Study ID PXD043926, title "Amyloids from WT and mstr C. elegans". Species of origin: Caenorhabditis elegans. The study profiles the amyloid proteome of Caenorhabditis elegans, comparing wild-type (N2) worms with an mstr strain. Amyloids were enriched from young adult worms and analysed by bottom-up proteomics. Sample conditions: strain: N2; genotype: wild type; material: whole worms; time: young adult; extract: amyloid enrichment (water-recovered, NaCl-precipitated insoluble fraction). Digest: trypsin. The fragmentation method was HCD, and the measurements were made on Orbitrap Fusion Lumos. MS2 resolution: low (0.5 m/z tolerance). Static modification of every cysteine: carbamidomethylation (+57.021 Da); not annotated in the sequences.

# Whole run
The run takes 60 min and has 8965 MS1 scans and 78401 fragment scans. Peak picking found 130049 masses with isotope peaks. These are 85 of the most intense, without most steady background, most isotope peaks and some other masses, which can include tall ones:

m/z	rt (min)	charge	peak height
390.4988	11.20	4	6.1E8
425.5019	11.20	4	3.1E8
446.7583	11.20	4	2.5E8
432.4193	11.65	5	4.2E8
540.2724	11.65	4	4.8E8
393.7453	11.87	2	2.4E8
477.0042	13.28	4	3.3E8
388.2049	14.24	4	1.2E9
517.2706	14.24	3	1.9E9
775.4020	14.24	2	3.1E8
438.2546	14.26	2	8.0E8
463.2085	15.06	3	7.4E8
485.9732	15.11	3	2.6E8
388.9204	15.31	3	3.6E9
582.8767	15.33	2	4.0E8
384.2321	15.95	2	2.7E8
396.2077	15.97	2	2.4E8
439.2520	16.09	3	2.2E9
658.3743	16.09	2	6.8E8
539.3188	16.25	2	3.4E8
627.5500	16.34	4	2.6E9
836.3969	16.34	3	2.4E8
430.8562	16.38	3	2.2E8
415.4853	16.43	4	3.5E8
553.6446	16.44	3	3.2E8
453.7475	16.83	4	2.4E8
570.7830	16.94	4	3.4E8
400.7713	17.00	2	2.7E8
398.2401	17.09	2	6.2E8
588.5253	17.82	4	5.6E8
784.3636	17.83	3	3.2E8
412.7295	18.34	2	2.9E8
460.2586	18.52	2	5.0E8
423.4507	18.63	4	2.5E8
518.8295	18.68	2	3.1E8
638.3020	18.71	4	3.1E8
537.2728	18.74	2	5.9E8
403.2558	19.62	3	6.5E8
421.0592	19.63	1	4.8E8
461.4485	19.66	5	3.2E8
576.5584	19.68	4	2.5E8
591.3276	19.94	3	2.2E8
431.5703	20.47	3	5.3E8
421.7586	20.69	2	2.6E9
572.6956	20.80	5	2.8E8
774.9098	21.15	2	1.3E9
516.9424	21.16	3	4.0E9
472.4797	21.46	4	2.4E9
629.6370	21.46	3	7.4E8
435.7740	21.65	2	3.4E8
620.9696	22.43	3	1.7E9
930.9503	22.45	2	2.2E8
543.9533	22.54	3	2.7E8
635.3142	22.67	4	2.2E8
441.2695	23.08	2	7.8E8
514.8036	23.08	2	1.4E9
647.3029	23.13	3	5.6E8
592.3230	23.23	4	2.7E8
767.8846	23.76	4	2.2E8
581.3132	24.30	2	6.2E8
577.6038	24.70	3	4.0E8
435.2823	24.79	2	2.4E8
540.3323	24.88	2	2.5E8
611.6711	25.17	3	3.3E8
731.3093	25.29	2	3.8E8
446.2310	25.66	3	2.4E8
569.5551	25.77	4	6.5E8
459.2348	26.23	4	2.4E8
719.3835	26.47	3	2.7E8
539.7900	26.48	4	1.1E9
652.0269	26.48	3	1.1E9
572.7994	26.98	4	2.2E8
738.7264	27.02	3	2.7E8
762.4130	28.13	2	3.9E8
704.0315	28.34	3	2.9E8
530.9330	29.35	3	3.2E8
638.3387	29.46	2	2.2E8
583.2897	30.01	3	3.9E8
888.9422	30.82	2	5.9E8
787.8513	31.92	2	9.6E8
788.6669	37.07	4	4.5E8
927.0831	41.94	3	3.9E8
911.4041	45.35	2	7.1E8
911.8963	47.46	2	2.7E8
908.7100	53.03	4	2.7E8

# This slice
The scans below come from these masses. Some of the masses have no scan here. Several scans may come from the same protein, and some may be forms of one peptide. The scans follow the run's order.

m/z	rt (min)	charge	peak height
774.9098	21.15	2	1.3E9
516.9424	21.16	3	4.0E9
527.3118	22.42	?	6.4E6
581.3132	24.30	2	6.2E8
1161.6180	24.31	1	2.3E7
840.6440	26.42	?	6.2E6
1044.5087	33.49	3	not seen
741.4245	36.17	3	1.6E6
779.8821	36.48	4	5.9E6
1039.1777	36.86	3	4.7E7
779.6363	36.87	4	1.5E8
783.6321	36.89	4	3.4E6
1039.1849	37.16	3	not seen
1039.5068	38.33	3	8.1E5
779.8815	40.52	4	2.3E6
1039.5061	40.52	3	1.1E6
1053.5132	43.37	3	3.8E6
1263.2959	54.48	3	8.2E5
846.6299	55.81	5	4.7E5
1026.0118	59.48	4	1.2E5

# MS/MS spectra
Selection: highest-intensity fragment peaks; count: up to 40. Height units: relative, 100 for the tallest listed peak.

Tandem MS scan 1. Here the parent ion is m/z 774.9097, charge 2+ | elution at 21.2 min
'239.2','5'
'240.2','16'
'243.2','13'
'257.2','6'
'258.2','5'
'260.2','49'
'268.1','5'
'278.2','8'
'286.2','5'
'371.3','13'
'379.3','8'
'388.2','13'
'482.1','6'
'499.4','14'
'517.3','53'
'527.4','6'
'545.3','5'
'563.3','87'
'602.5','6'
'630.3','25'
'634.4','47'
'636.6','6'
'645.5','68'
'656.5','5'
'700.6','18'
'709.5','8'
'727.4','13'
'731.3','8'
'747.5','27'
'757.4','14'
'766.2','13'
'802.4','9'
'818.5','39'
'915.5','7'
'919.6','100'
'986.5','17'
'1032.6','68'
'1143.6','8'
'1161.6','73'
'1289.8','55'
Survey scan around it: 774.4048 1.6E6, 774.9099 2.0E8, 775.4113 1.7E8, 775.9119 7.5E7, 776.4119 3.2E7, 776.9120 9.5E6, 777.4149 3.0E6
First choice: MQKEITALAPSTMK
Confidence in the match: almost certain
Other candidates: none in contention
Fragment matches:
- 243.2: b2-NH3+
- 260.2: b2+ or y2-H2O+
- 278.2: y2+
- 371.3: b3-NH3+
- 379.3: y3+
- 388.2: b3+
- 499.4: b4-H2O+
- 517.3: b4+
- 545.3: y5-H2O+
- 563.3: y5+
- 602.5: a5+
- 630.3: b5+
- 634.4: y6+
- 645.5: y12++
- 700.6: y13-H2O++
- 709.5: y13++
- 731.3: b6+
- 747.5: y7+
- 766.2: precursor-H2O++
- 802.4: b7+
- 818.5: y8+
- 915.5: b8+
- 919.6: y9+
- 986.5: b9+
- 1032.6: y10+
- 1143.6: y11-H2O+
- 1161.6: y11+
- 1289.8: y12+

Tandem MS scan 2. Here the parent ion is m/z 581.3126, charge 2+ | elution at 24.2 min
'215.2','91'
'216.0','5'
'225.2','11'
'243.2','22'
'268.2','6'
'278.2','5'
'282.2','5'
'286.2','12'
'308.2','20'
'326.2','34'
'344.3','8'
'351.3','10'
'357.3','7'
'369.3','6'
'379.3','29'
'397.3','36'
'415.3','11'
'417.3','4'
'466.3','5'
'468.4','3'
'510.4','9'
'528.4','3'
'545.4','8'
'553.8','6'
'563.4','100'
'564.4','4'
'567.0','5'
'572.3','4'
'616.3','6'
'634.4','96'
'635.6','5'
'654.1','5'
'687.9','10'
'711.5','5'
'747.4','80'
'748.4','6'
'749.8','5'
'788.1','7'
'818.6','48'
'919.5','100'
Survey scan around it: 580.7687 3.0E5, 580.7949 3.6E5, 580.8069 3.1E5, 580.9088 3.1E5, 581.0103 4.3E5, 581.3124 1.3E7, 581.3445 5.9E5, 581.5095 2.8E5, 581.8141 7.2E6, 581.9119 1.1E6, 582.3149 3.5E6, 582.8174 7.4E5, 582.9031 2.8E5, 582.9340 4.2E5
Compared with scan 1, the neutral mass is about 387.19 Da lighter. Recurring here: scan 1's y2+, y3+, y5+, y6+, y7+, y8+ and y9+. Moved by the same mass: scan 1's b5+ to 243.2 (b2+ here), b6+ to 344.3 (b3+ here), b7+ to 415.3 (b4+ here), b8+ to 528.4 (b5+ here).
First choice: EITALAPSTMK
Confidence in the match: almost certain
Other candidates: none in contention
Fragment matches:
- 215.2: a2+
- 225.2: b2-H2O+
- 243.2: b2+
- 278.2: y2+
- 282.2: y5++
- 326.2: b3-H2O+
- 344.3: b3+
- 379.3: y3+
- 397.3: b4-H2O+
- 415.3: b4+
- 466.3: y4+
- 510.4: b5-H2O+
- 528.4: b5+
- 545.4: y5-H2O+
- 563.4: y5+
- 564.4: y5+ iso1
- 572.3: precursor-H2O++
- 616.3: y6-H2O+
- 634.4: y6+
- 747.4: y7+
- 748.4: y7+ iso1
- 818.6: y8+
- 919.5: y9+

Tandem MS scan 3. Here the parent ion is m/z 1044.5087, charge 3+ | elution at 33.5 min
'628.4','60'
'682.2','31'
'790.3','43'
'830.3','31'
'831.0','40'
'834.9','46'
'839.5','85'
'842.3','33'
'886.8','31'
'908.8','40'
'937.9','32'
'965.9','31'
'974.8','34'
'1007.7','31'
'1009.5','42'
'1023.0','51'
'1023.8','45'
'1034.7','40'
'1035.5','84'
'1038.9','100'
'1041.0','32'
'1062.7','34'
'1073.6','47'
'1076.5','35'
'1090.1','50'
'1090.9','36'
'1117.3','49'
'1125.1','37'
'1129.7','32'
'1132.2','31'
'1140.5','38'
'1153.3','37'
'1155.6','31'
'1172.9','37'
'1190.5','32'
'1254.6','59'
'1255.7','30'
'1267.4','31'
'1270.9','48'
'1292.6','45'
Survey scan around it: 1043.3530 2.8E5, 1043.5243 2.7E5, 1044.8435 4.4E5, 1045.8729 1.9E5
First choice: CDIDIRKDLYANTVLSGGTTM(ox)YPGIADR
Confidence in the match: highly likely
Other candidates: none in contention
Fragment matches:
- 628.4: y6+
- 839.5: b14++
- 1129.7: b9+
- 1140.5: y10+
- 1254.6: y12+
- 1255.7: y12+ iso1
- 1292.6: b10+

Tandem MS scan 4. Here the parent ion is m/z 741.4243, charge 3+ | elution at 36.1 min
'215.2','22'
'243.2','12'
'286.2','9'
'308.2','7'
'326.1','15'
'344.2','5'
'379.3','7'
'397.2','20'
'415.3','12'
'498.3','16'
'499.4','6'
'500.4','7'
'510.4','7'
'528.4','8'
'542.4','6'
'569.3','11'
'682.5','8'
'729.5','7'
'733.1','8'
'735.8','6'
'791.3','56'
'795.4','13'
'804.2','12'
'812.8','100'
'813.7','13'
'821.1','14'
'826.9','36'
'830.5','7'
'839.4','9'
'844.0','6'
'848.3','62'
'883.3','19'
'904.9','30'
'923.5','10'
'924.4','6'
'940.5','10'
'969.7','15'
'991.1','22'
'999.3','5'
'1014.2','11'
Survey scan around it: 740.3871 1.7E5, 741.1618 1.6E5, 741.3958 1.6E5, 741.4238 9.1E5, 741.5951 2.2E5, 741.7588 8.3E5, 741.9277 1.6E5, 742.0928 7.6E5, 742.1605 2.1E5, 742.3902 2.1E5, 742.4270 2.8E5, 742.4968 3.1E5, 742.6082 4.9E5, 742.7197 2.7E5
Compared with scan 2, the neutral mass is about 1060.64 Da heavier. The peaks in common include that scan's b2+, b3+, b4+ and b5+. Moved by the same mass, divided by the ion's charge: that scan's y5++ to 812.8 (y14++ here).
First choice: EITALAPSTMK(carb)IKIIAPPER
Confidence in the match: about even
Other candidates: EITALAPSTMKIK(carb)IIAPPER, less likely
Fragment matches, taking the likeliest candidate:
- 215.2: a2+
- 243.2: b2+
- 286.2: y2-H2O+
- 344.2: b3+
- 397.2: b4-H2O+
- 415.3: b4+
- 498.3: y4+
- 500.4: a5+
- 510.4: b5-H2O+
- 528.4: b5+
- 569.3: y5+
- 682.5: y6+
- 735.8: precursor-H2O+++
- 795.4: y7+
- 812.8: y14++
- 848.3: y15++
- 904.9: y16++
- 923.5: y8+
- 924.4: y8+ iso1
- 940.5: y17++

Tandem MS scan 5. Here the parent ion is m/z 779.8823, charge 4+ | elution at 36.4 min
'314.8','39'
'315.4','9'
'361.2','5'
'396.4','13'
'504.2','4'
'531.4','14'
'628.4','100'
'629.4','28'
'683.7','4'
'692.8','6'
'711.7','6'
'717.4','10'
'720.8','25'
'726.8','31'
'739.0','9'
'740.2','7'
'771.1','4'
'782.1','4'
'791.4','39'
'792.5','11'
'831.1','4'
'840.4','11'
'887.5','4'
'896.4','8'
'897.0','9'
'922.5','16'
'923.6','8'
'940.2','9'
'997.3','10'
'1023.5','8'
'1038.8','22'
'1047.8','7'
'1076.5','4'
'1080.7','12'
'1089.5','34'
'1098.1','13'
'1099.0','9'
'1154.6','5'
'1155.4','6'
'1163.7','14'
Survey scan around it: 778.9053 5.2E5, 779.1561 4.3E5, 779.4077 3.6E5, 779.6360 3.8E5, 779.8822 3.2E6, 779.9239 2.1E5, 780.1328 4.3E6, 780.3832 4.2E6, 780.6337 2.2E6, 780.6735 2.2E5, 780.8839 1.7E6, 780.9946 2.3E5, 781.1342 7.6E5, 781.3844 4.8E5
First choice: CDIDIRKDLYAN(deam)TVLSGGTTMYPGIADR
Confidence in the match: more likely than not
Other candidates: CDIDIR(cit)KDLYANTVLSGGTTMYPGIADR, less likely
Fragment matches, taking the likeliest candidate:
- 314.8: y6++
- 396.4: y7++
- 504.2: b4+
- 531.4: y5+
- 628.4: y6+
- 629.4: y6+ iso1
- 782.1: y22+++
- 791.4: y7+
- 792.5: y7+ iso1
- 840.4: b14++
- 887.5: b15-H2O++
- 896.4: b15++
- 922.5: y8+
- 923.6: y8+ iso1
- 940.2: b16++
- 997.3: b18++
- 1023.5: y9+
- 1038.8: b19-H2O++
- 1047.8: b19++
- 1089.5: b20-H2O++ or b20-NH3++
- 1098.1: b20++
- 1154.6: b21-H2O++
- 1163.7: b21++ or y22-H2O++

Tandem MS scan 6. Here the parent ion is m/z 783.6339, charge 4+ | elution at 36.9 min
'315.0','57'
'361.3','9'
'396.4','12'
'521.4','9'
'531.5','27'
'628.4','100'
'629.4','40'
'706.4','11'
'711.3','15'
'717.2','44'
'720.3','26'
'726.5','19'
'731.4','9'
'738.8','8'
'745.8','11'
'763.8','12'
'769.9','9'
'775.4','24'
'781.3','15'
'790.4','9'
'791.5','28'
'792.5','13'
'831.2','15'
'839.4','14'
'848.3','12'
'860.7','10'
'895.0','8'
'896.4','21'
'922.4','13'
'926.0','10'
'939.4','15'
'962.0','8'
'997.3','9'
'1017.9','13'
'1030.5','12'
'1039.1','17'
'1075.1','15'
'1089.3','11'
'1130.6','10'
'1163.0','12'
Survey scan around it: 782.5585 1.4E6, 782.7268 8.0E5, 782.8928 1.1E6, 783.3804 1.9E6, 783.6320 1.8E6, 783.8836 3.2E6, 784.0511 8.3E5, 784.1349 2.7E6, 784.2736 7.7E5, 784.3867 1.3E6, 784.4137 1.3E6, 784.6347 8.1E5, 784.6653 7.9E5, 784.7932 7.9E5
First choice: CDIDIRKDLYANTVLSGGTTM(ox)YPGIADR
Confidence in the match: highly likely
Other candidates: none in contention
Fragment matches:
- 315.0: y6++
- 361.3: y3+
- 396.4: y7++
- 531.5: y5+
- 628.4: y6+
- 629.4: y6+ iso1
- 791.5: y7+
- 792.5: y7+ iso1
- 839.4: b14++ or y23+++
- 896.4: b15++
- 939.4: b16++

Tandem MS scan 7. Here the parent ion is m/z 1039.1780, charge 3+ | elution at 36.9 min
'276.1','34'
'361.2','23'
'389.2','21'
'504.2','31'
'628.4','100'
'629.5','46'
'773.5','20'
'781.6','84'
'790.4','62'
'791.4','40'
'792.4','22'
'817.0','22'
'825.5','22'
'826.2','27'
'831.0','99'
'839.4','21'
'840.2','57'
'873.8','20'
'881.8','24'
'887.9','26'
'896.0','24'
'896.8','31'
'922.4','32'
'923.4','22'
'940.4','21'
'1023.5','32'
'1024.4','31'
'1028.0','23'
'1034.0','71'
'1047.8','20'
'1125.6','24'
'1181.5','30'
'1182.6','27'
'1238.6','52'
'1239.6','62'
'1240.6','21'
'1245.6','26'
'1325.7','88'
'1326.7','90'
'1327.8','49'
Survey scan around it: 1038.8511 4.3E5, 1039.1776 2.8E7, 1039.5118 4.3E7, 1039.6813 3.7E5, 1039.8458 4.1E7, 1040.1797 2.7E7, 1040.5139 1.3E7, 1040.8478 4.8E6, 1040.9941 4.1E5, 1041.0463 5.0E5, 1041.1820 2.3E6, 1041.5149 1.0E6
Compared with scan 3, the neutral mass is about 15.99 Da lighter. Shared peaks include scan 3's b14++ and y6+. Moved by the same mass: that scan's y12+ to 1238.6.
First choice: CDIDIRKDLYANTVLSGGTTMYPGIADR
Confidence in the match: highly likely
Other candidates: none in contention
Fragment matches:
- 276.1: b2+
- 361.2: y3+
- 389.2: b3+
- 504.2: b4+
- 628.4: y6+
- 629.5: y6+ iso1
- 773.5: b6+ or y7-H2O+
- 791.4: y7+
- 792.4: y7+ iso1
- 839.4: b14++
- 881.8: b24+++
- 896.0: b15++
- 922.4: y8+
- 923.4: y8+ iso1
- 1023.5: y9+
- 1181.5: y11+
- 1182.6: y11+ iso1
- 1238.6: y12+
- 1325.7: y13+
- 1326.7: y13+ iso1

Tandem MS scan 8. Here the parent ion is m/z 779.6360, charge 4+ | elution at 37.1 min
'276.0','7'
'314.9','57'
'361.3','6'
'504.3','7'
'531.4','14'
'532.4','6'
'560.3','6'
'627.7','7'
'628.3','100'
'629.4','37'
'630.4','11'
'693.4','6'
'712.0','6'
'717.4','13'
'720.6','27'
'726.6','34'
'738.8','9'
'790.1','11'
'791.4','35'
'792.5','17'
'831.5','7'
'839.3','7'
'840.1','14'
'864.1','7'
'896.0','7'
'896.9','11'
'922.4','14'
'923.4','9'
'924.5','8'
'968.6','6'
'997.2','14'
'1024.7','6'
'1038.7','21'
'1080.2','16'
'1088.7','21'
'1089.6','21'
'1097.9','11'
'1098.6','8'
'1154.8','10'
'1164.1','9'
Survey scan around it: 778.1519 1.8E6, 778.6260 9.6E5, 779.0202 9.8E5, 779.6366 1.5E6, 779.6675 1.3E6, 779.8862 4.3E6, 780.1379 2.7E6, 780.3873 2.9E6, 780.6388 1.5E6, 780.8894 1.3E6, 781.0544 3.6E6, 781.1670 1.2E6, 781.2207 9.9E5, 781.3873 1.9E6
Same neutral mass as scan 7, in a different charge state and at about the same time. Shared peaks include scan 7's b2+, b4+, b14++, b15++, y6+, y7+ and y8+.
First choice: CDIDIRKDLYANTVLSGGTTMYPGIADR
Confidence in the match: highly likely
Other candidates: none in contention
Fragment matches:
- 276.0: b2+
- 314.9: y6++
- 504.3: b4+
- 531.4: y5+
- 532.4: y5+ iso1
- 628.3: y6+
- 629.4: y6+ iso1
- 790.1: b13++
- 791.4: y7+
- 792.5: y7+ iso1
- 839.3: b14++
- 896.0: b15++
- 922.4: y8+
- 923.4: y8+ iso1
- 1088.7: b20-H2O++
- 1097.9: b20++

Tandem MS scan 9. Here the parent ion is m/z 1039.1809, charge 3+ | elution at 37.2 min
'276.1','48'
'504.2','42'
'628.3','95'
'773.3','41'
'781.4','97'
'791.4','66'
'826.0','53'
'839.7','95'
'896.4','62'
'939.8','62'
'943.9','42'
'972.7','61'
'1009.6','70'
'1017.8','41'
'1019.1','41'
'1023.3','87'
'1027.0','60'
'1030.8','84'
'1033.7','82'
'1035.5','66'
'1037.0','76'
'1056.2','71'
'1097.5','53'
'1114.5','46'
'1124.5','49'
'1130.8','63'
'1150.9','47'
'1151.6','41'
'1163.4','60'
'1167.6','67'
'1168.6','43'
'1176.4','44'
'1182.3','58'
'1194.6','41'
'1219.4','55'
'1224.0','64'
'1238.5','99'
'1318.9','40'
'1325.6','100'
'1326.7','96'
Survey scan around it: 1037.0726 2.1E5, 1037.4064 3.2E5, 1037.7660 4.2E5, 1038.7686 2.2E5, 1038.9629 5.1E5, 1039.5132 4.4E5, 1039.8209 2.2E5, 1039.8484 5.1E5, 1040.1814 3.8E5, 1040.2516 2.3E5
Same neutral mass as scan 8, at another charge and at about the same time. Shared peaks include scan 8's b2+, b4+, b14++, b15++, b20++, y6+ and y7+.
First choice: CDIDIRKDLYANTVLSGGTTMYPGIADR
Confidence in the match: highly likely
Other candidates: none in contention
Fragment matches:
- 276.1: b2+
- 504.2: b4+
- 628.3: y6+
- 773.3: b6+
- 791.4: y7+
- 839.7: b14++
- 896.4: b15++
- 939.8: b16++
- 1023.3: y9+
- 1097.5: b20++
- 1124.5: y10+
- 1163.4: b21++
- 1238.5: y12+
- 1325.6: y13+
- 1326.7: y13+ iso1

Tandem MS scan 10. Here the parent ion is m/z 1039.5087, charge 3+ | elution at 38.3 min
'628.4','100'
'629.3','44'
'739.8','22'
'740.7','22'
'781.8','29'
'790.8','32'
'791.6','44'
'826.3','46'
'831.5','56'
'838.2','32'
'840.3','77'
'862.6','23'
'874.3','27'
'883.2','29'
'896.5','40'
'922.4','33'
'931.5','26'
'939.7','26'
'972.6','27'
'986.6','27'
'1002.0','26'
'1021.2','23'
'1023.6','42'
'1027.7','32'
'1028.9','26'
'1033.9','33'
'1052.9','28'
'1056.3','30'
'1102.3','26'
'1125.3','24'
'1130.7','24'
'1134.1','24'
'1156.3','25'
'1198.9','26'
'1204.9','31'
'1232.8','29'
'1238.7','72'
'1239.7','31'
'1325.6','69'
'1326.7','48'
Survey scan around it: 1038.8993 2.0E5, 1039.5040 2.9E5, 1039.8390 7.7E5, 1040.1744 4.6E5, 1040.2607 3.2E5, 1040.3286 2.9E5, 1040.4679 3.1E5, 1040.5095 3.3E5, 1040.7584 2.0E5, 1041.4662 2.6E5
First choice: CDIDIRKDLYAN(deam)TVLSGGTTMYPGIADR
Confidence in the match: less likely
Other candidates: CDIDIR(cit)KDLYANTVLSGGTTMYPGIADR, less likely
Fragment matches, taking the likeliest candidate:
- 628.4: y6+
- 629.3: y6+ iso1
- 790.8: b13++
- 791.6: y7+
- 840.3: b14++
- 896.5: b15++
- 922.4: y8+
- 1023.6: y9+
- 1033.9: precursor-H2O+++
- 1238.7: y12+
- 1239.7: y12+ iso1
- 1325.6: y13+
- 1326.7: y13+ iso1

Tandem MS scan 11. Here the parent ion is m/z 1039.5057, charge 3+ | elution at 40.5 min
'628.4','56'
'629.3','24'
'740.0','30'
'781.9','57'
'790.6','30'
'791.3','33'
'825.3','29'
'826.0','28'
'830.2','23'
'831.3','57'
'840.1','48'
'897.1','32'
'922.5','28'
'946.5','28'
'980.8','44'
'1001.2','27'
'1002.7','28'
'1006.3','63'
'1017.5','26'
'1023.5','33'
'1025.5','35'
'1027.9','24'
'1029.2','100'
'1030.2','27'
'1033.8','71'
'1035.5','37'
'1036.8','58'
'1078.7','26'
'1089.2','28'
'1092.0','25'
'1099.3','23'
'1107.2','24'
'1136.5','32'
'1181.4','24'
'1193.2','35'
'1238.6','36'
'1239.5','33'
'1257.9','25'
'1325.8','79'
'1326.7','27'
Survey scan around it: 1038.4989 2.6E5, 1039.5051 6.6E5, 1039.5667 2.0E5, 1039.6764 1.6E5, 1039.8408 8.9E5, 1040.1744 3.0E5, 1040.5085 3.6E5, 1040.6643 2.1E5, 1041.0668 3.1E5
First choice: CDIDIRKDLYAN(deam)TVLSGGTTMYPGIADR
Confidence in the match: less likely
Other candidates: CDIDIR(cit)KDLYANTVLSGGTTMYPGIADR, less likely
Fragment matches, taking the likeliest candidate:
- 628.4: y6+
- 629.3: y6+ iso1
- 740.0: b12++
- 790.6: b13++
- 791.3: y7+
- 840.1: b14++
- 922.5: y8+
- 1023.5: y9+
- 1033.8: precursor-H2O+++
- 1089.2: b20-H2O++
- 1238.6: y12+
- 1239.5: y12+ iso1
- 1325.8: y13+
- 1326.7: y13+ iso1

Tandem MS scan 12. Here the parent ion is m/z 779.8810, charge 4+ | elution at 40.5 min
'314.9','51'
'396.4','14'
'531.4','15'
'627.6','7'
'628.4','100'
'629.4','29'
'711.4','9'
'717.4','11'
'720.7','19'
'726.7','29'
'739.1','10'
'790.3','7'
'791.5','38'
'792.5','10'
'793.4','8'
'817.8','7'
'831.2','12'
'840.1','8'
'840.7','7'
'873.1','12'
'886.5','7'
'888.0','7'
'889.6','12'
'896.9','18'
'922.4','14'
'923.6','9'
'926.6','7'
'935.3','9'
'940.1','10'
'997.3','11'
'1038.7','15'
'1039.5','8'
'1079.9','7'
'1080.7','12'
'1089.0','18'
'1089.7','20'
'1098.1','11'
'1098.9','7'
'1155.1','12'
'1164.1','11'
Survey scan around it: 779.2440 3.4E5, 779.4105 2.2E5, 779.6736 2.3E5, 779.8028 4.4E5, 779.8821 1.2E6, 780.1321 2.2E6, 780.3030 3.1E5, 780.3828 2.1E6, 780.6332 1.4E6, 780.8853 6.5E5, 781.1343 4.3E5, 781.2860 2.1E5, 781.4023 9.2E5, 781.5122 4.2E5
First choice: CDIDIRKDLYAN(deam)TVLSGGTTMYPGIADR
Confidence in the match: less likely
Other candidates: CDIDIR(cit)KDLYANTVLSGGTTMYPGIADR, less likely
Fragment matches, taking the likeliest candidate:
- 314.9: y6++
- 396.4: y7++
- 531.4: y5+
- 628.4: y6+
- 629.4: y6+ iso1
- 790.3: b13++
- 791.5: y7+
- 792.5: y7+ iso1
- 831.2: b14-H2O++
- 840.1: b14++
- 896.9: b15++
- 922.4: y8+
- 923.6: y8+ iso1
- 940.1: b16++
- 997.3: b18++
- 1038.7: b19-H2O++
- 1098.1: b20++

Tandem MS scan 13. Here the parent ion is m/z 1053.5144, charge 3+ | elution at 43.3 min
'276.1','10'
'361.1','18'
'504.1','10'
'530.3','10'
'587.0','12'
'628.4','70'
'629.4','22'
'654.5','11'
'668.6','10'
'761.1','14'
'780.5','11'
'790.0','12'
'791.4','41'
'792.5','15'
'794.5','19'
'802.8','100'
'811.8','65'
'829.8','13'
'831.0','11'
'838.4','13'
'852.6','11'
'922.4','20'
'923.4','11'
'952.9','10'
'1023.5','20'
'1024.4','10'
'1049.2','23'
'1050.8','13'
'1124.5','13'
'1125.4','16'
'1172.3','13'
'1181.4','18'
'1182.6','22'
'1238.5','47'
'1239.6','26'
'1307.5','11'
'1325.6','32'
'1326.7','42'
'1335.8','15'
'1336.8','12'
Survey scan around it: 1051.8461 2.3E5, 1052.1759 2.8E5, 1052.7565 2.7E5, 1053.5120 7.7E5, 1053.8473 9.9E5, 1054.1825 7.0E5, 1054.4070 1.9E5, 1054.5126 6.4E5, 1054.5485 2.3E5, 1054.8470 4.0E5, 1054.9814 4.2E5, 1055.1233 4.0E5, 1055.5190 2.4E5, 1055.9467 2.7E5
Compared with scan 9, the neutral mass is about 43.00 Da heavier. Recurring here: that scan's b2+, b4+, y6+, y7+, y9+, y10+, y12+ and y13+.
First choice: CDIDIRK(carb)DLYANTVLSGGTTMYPGIADR
Confidence in the match: highly likely
Other candidates: none in contention
Fragment matches:
- 276.1: b2+
- 361.1: y3+ or a3+
- 504.1: b4+
- 530.3: b8++
- 587.0: b9++
- 628.4: y6+
- 629.4: y6+ iso1
- 668.6: b10++
- 761.1: b12++ or y15-NH3++
- 791.4: y7+
- 792.5: y7+ iso1
- 811.8: b13++
- 922.4: y8+
- 923.4: y8+ iso1
- 1023.5: y9+
- 1024.4: y9+ iso1
- 1050.8: y20++
- 1124.5: y10+
- 1172.3: b9+
- 1181.4: y11+
- 1238.5: y12+
- 1239.6: y12+ iso1
- 1307.5: y13-H2O+ or a10+
- 1325.6: y13+
- 1335.8: b10+
- 1336.8: b10+ iso1

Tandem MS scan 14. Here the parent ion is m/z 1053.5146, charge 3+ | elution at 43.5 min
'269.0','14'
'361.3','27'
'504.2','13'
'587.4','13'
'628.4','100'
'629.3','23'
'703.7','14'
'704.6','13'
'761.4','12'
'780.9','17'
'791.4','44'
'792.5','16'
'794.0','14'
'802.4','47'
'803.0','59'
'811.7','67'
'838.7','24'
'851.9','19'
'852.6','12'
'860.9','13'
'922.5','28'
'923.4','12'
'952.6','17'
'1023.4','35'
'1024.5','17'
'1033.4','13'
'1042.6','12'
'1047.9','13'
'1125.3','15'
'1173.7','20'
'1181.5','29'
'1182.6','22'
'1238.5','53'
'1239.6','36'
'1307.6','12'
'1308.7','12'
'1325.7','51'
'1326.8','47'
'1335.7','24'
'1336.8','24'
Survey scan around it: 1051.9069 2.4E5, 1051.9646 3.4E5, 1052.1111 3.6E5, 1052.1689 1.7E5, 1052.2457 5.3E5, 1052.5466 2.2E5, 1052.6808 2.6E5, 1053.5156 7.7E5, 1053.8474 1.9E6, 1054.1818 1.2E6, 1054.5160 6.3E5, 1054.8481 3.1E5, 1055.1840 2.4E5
First choice: CDIDIRK(carb)DLYANTVLSGGTTMYPGIADR
Confidence in the match: about even
Other candidates: none in contention
Fragment matches:
- 361.3: y3+
- 504.2: b4+
- 628.4: y6+
- 629.3: y6+ iso1
- 703.7: b11++
- 791.4: y7+
- 792.5: y7+ iso1
- 811.7: b13++
- 851.9: b14-H2O++
- 860.9: b14++
- 922.5: y8+
- 923.4: y8+ iso1
- 1023.4: y9+
- 1024.5: y9+ iso1
- 1042.6: b8-NH3+
- 1047.9: precursor-H2O+++
- 1181.5: y11+
- 1182.6: y11+ iso1
- 1238.5: y12+
- 1239.6: y12+ iso1
- 1307.6: y13-H2O+ or a10+
- 1308.7: y13-NH3+
- 1325.7: y13+
- 1326.8: y13+ iso1
- 1335.7: b10+
- 1336.8: b10+ iso1

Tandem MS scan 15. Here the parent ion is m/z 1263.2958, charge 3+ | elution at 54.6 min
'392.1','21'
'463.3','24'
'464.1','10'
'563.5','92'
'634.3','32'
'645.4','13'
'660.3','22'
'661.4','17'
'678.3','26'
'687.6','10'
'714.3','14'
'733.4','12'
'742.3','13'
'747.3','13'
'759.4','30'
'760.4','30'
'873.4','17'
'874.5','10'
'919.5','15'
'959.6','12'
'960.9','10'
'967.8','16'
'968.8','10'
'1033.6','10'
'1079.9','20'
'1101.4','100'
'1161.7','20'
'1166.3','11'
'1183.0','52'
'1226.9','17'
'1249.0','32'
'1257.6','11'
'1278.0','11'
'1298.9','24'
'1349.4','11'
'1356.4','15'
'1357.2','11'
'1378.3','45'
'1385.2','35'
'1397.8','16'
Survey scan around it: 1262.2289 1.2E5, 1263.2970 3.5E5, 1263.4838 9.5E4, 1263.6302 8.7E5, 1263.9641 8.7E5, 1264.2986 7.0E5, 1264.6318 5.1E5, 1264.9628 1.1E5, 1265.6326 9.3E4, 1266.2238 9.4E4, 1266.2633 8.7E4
First choice: DLYANTVLSGGTTMYPGIADRMQK(carb)EITALAPSTMK
Confidence in the match: about even
Other candidates: none in contention
Fragment matches:
- 392.1: b3+
- 463.3: b4+
- 464.1: b4+ iso1
- 563.5: y5+
- 634.3: y6+
- 645.4: y17+++
- 660.3: b6-H2O+
- 678.3: b6+
- 747.3: y7+
- 759.4: b7-H2O+
- 760.4: b7-NH3+
- 873.4: b8-NH3+
- 874.5: b8-NH3+ iso1
- 919.5: y9+
- 967.8: y17++
- 1101.4: y20++
- 1161.7: y11+
- 1183.0: y21++
- 1257.6: precursor-H2O+++
- 1298.9: y23++
- 1349.4: y24++

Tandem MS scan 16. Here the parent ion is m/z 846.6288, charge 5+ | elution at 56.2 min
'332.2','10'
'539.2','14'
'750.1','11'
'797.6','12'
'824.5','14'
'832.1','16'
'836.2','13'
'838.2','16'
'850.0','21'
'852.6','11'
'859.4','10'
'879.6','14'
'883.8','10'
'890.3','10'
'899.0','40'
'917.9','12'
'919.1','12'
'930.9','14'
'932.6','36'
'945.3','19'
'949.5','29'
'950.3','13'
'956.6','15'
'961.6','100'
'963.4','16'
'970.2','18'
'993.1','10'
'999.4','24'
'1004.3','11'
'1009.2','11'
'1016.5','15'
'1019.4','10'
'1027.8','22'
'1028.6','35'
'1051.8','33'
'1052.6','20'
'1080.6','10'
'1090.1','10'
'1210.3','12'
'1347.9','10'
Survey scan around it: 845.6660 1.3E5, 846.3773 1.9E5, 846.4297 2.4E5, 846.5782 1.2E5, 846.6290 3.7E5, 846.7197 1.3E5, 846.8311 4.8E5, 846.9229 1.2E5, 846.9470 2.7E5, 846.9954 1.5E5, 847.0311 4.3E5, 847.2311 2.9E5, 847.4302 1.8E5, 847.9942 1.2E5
First choice: YSVWIGGSILASLSTFQQMWISKQEYDESGPSIVHRK as its M+1 isotope
Confidence in the match: less likely
Other candidates: YSVWIGGSILASLSTFQQMWISKQ(deam)EYDESGPSIVHRK, less likely; YSVWIGGSILASLSTFQQMWISKQEYDESGPSIVHR(cit)K, less likely
Fragment matches, taking the likeliest candidate:
- 539.2: y4+
- 832.1: b8-H2O+
- 836.2: y7+
- 945.3: b9-H2O+
- 963.4: b9+ or y9-NH3+
- 970.2: b18++
- 1027.8: y26+++
- 1051.8: y27+++

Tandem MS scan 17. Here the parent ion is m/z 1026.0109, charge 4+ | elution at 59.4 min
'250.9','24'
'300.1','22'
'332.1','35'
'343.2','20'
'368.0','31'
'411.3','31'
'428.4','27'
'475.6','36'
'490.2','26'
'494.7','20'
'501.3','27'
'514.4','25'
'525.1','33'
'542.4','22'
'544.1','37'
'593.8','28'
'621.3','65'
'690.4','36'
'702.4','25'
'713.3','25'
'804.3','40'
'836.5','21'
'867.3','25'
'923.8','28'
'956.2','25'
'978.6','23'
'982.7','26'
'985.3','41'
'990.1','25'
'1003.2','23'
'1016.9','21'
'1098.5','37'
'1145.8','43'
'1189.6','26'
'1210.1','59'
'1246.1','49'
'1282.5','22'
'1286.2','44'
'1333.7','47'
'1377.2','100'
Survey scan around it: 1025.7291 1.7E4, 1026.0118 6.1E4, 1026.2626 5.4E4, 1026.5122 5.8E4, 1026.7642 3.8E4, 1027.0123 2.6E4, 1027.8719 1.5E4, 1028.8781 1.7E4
First choice: YSVWIGGSILASLSTFQQMWISKQEYDESGPSIVHR as its M+1 isotope
Confidence in the match: less likely
Other candidates: YSVWIGGSILASLSTFQQMWISKQ(deam)EYDESGPSIVHR, less likely
Fragment matches, taking the likeliest candidate:
- 250.9: b2+
- 332.1: b3-H2O+
- 411.3: y3+
- 956.2: y24+++
- 985.3: y25+++
- 1145.8: y19++
- 1210.1: y20++
- 1333.7: y22++
- 1377.2: y23++

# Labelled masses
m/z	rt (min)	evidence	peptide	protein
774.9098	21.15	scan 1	MQKEITALAPSTMK	act-4 (or a close relative)
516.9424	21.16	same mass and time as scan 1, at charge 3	MQKEITALAPSTMK	act-4 (or a close relative)
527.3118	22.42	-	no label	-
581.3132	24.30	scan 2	EITALAPSTMK	act-4 (or a close relative)
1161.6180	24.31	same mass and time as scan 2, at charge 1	EITALAPSTMK	act-4 (or a close relative)
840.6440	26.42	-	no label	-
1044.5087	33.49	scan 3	CDIDIRKDLYANTVLSGGTTM(ox)YPGIADR	act-4 (or a close relative)
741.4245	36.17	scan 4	EITALAPSTMK(carb)IKIIAPPER (uncertain)	act-4 (or a close relative), if the peptide is right
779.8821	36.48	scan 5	CDIDIRKDLYAN(deam)TVLSGGTTMYPGIADR (uncertain)	act-4 (or a close relative), if the peptide is right
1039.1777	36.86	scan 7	CDIDIRKDLYANTVLSGGTTMYPGIADR	act-4 (or a close relative)
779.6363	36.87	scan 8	CDIDIRKDLYANTVLSGGTTMYPGIADR	act-4 (or a close relative)
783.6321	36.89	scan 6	CDIDIRKDLYANTVLSGGTTM(ox)YPGIADR	act-4 (or a close relative)
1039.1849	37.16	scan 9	CDIDIRKDLYANTVLSGGTTMYPGIADR	act-4 (or a close relative)
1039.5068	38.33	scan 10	CDIDIRKDLYAN(deam)TVLSGGTTMYPGIADR (only a guess)	act-4 (or a close relative), if the peptide is right
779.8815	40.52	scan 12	CDIDIRKDLYAN(deam)TVLSGGTTMYPGIADR (only a guess)	act-4 (or a close relative), if the peptide is right
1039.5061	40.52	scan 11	CDIDIRKDLYAN(deam)TVLSGGTTMYPGIADR (only a guess)	act-4 (or a close relative), if the peptide is right
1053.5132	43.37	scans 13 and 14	CDIDIRK(carb)DLYANTVLSGGTTMYPGIADR	act-4 (or a close relative)
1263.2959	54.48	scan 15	DLYANTVLSGGTTMYPGIADRMQK(carb)EITALAPSTMK (only a guess)	act-4 (or a close relative), if the peptide is right
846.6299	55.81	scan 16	YSVWIGGSILASLSTFQQMWISKQEYDESGPSIVHRK as its M+1 isotope (only a guess)	act-4 (or a close relative), if the peptide is right
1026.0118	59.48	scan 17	YSVWIGGSILASLSTFQQMWISKQEYDESGPSIVHR as its M+1 isotope (only a guess)	act-4 (or a close relative), if the peptide is right

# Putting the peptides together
- Scans 1, 2, 3, 6, 7, 8, 9 and 13: 3 peptides of Actin-4 (act-4, P10986). These scans cover residues 286-327 of its 376 residues. Each could also come from a close relative. Scans 4, 5, 10, 11, 12, 14, 15, 16 and 17 may belong here too.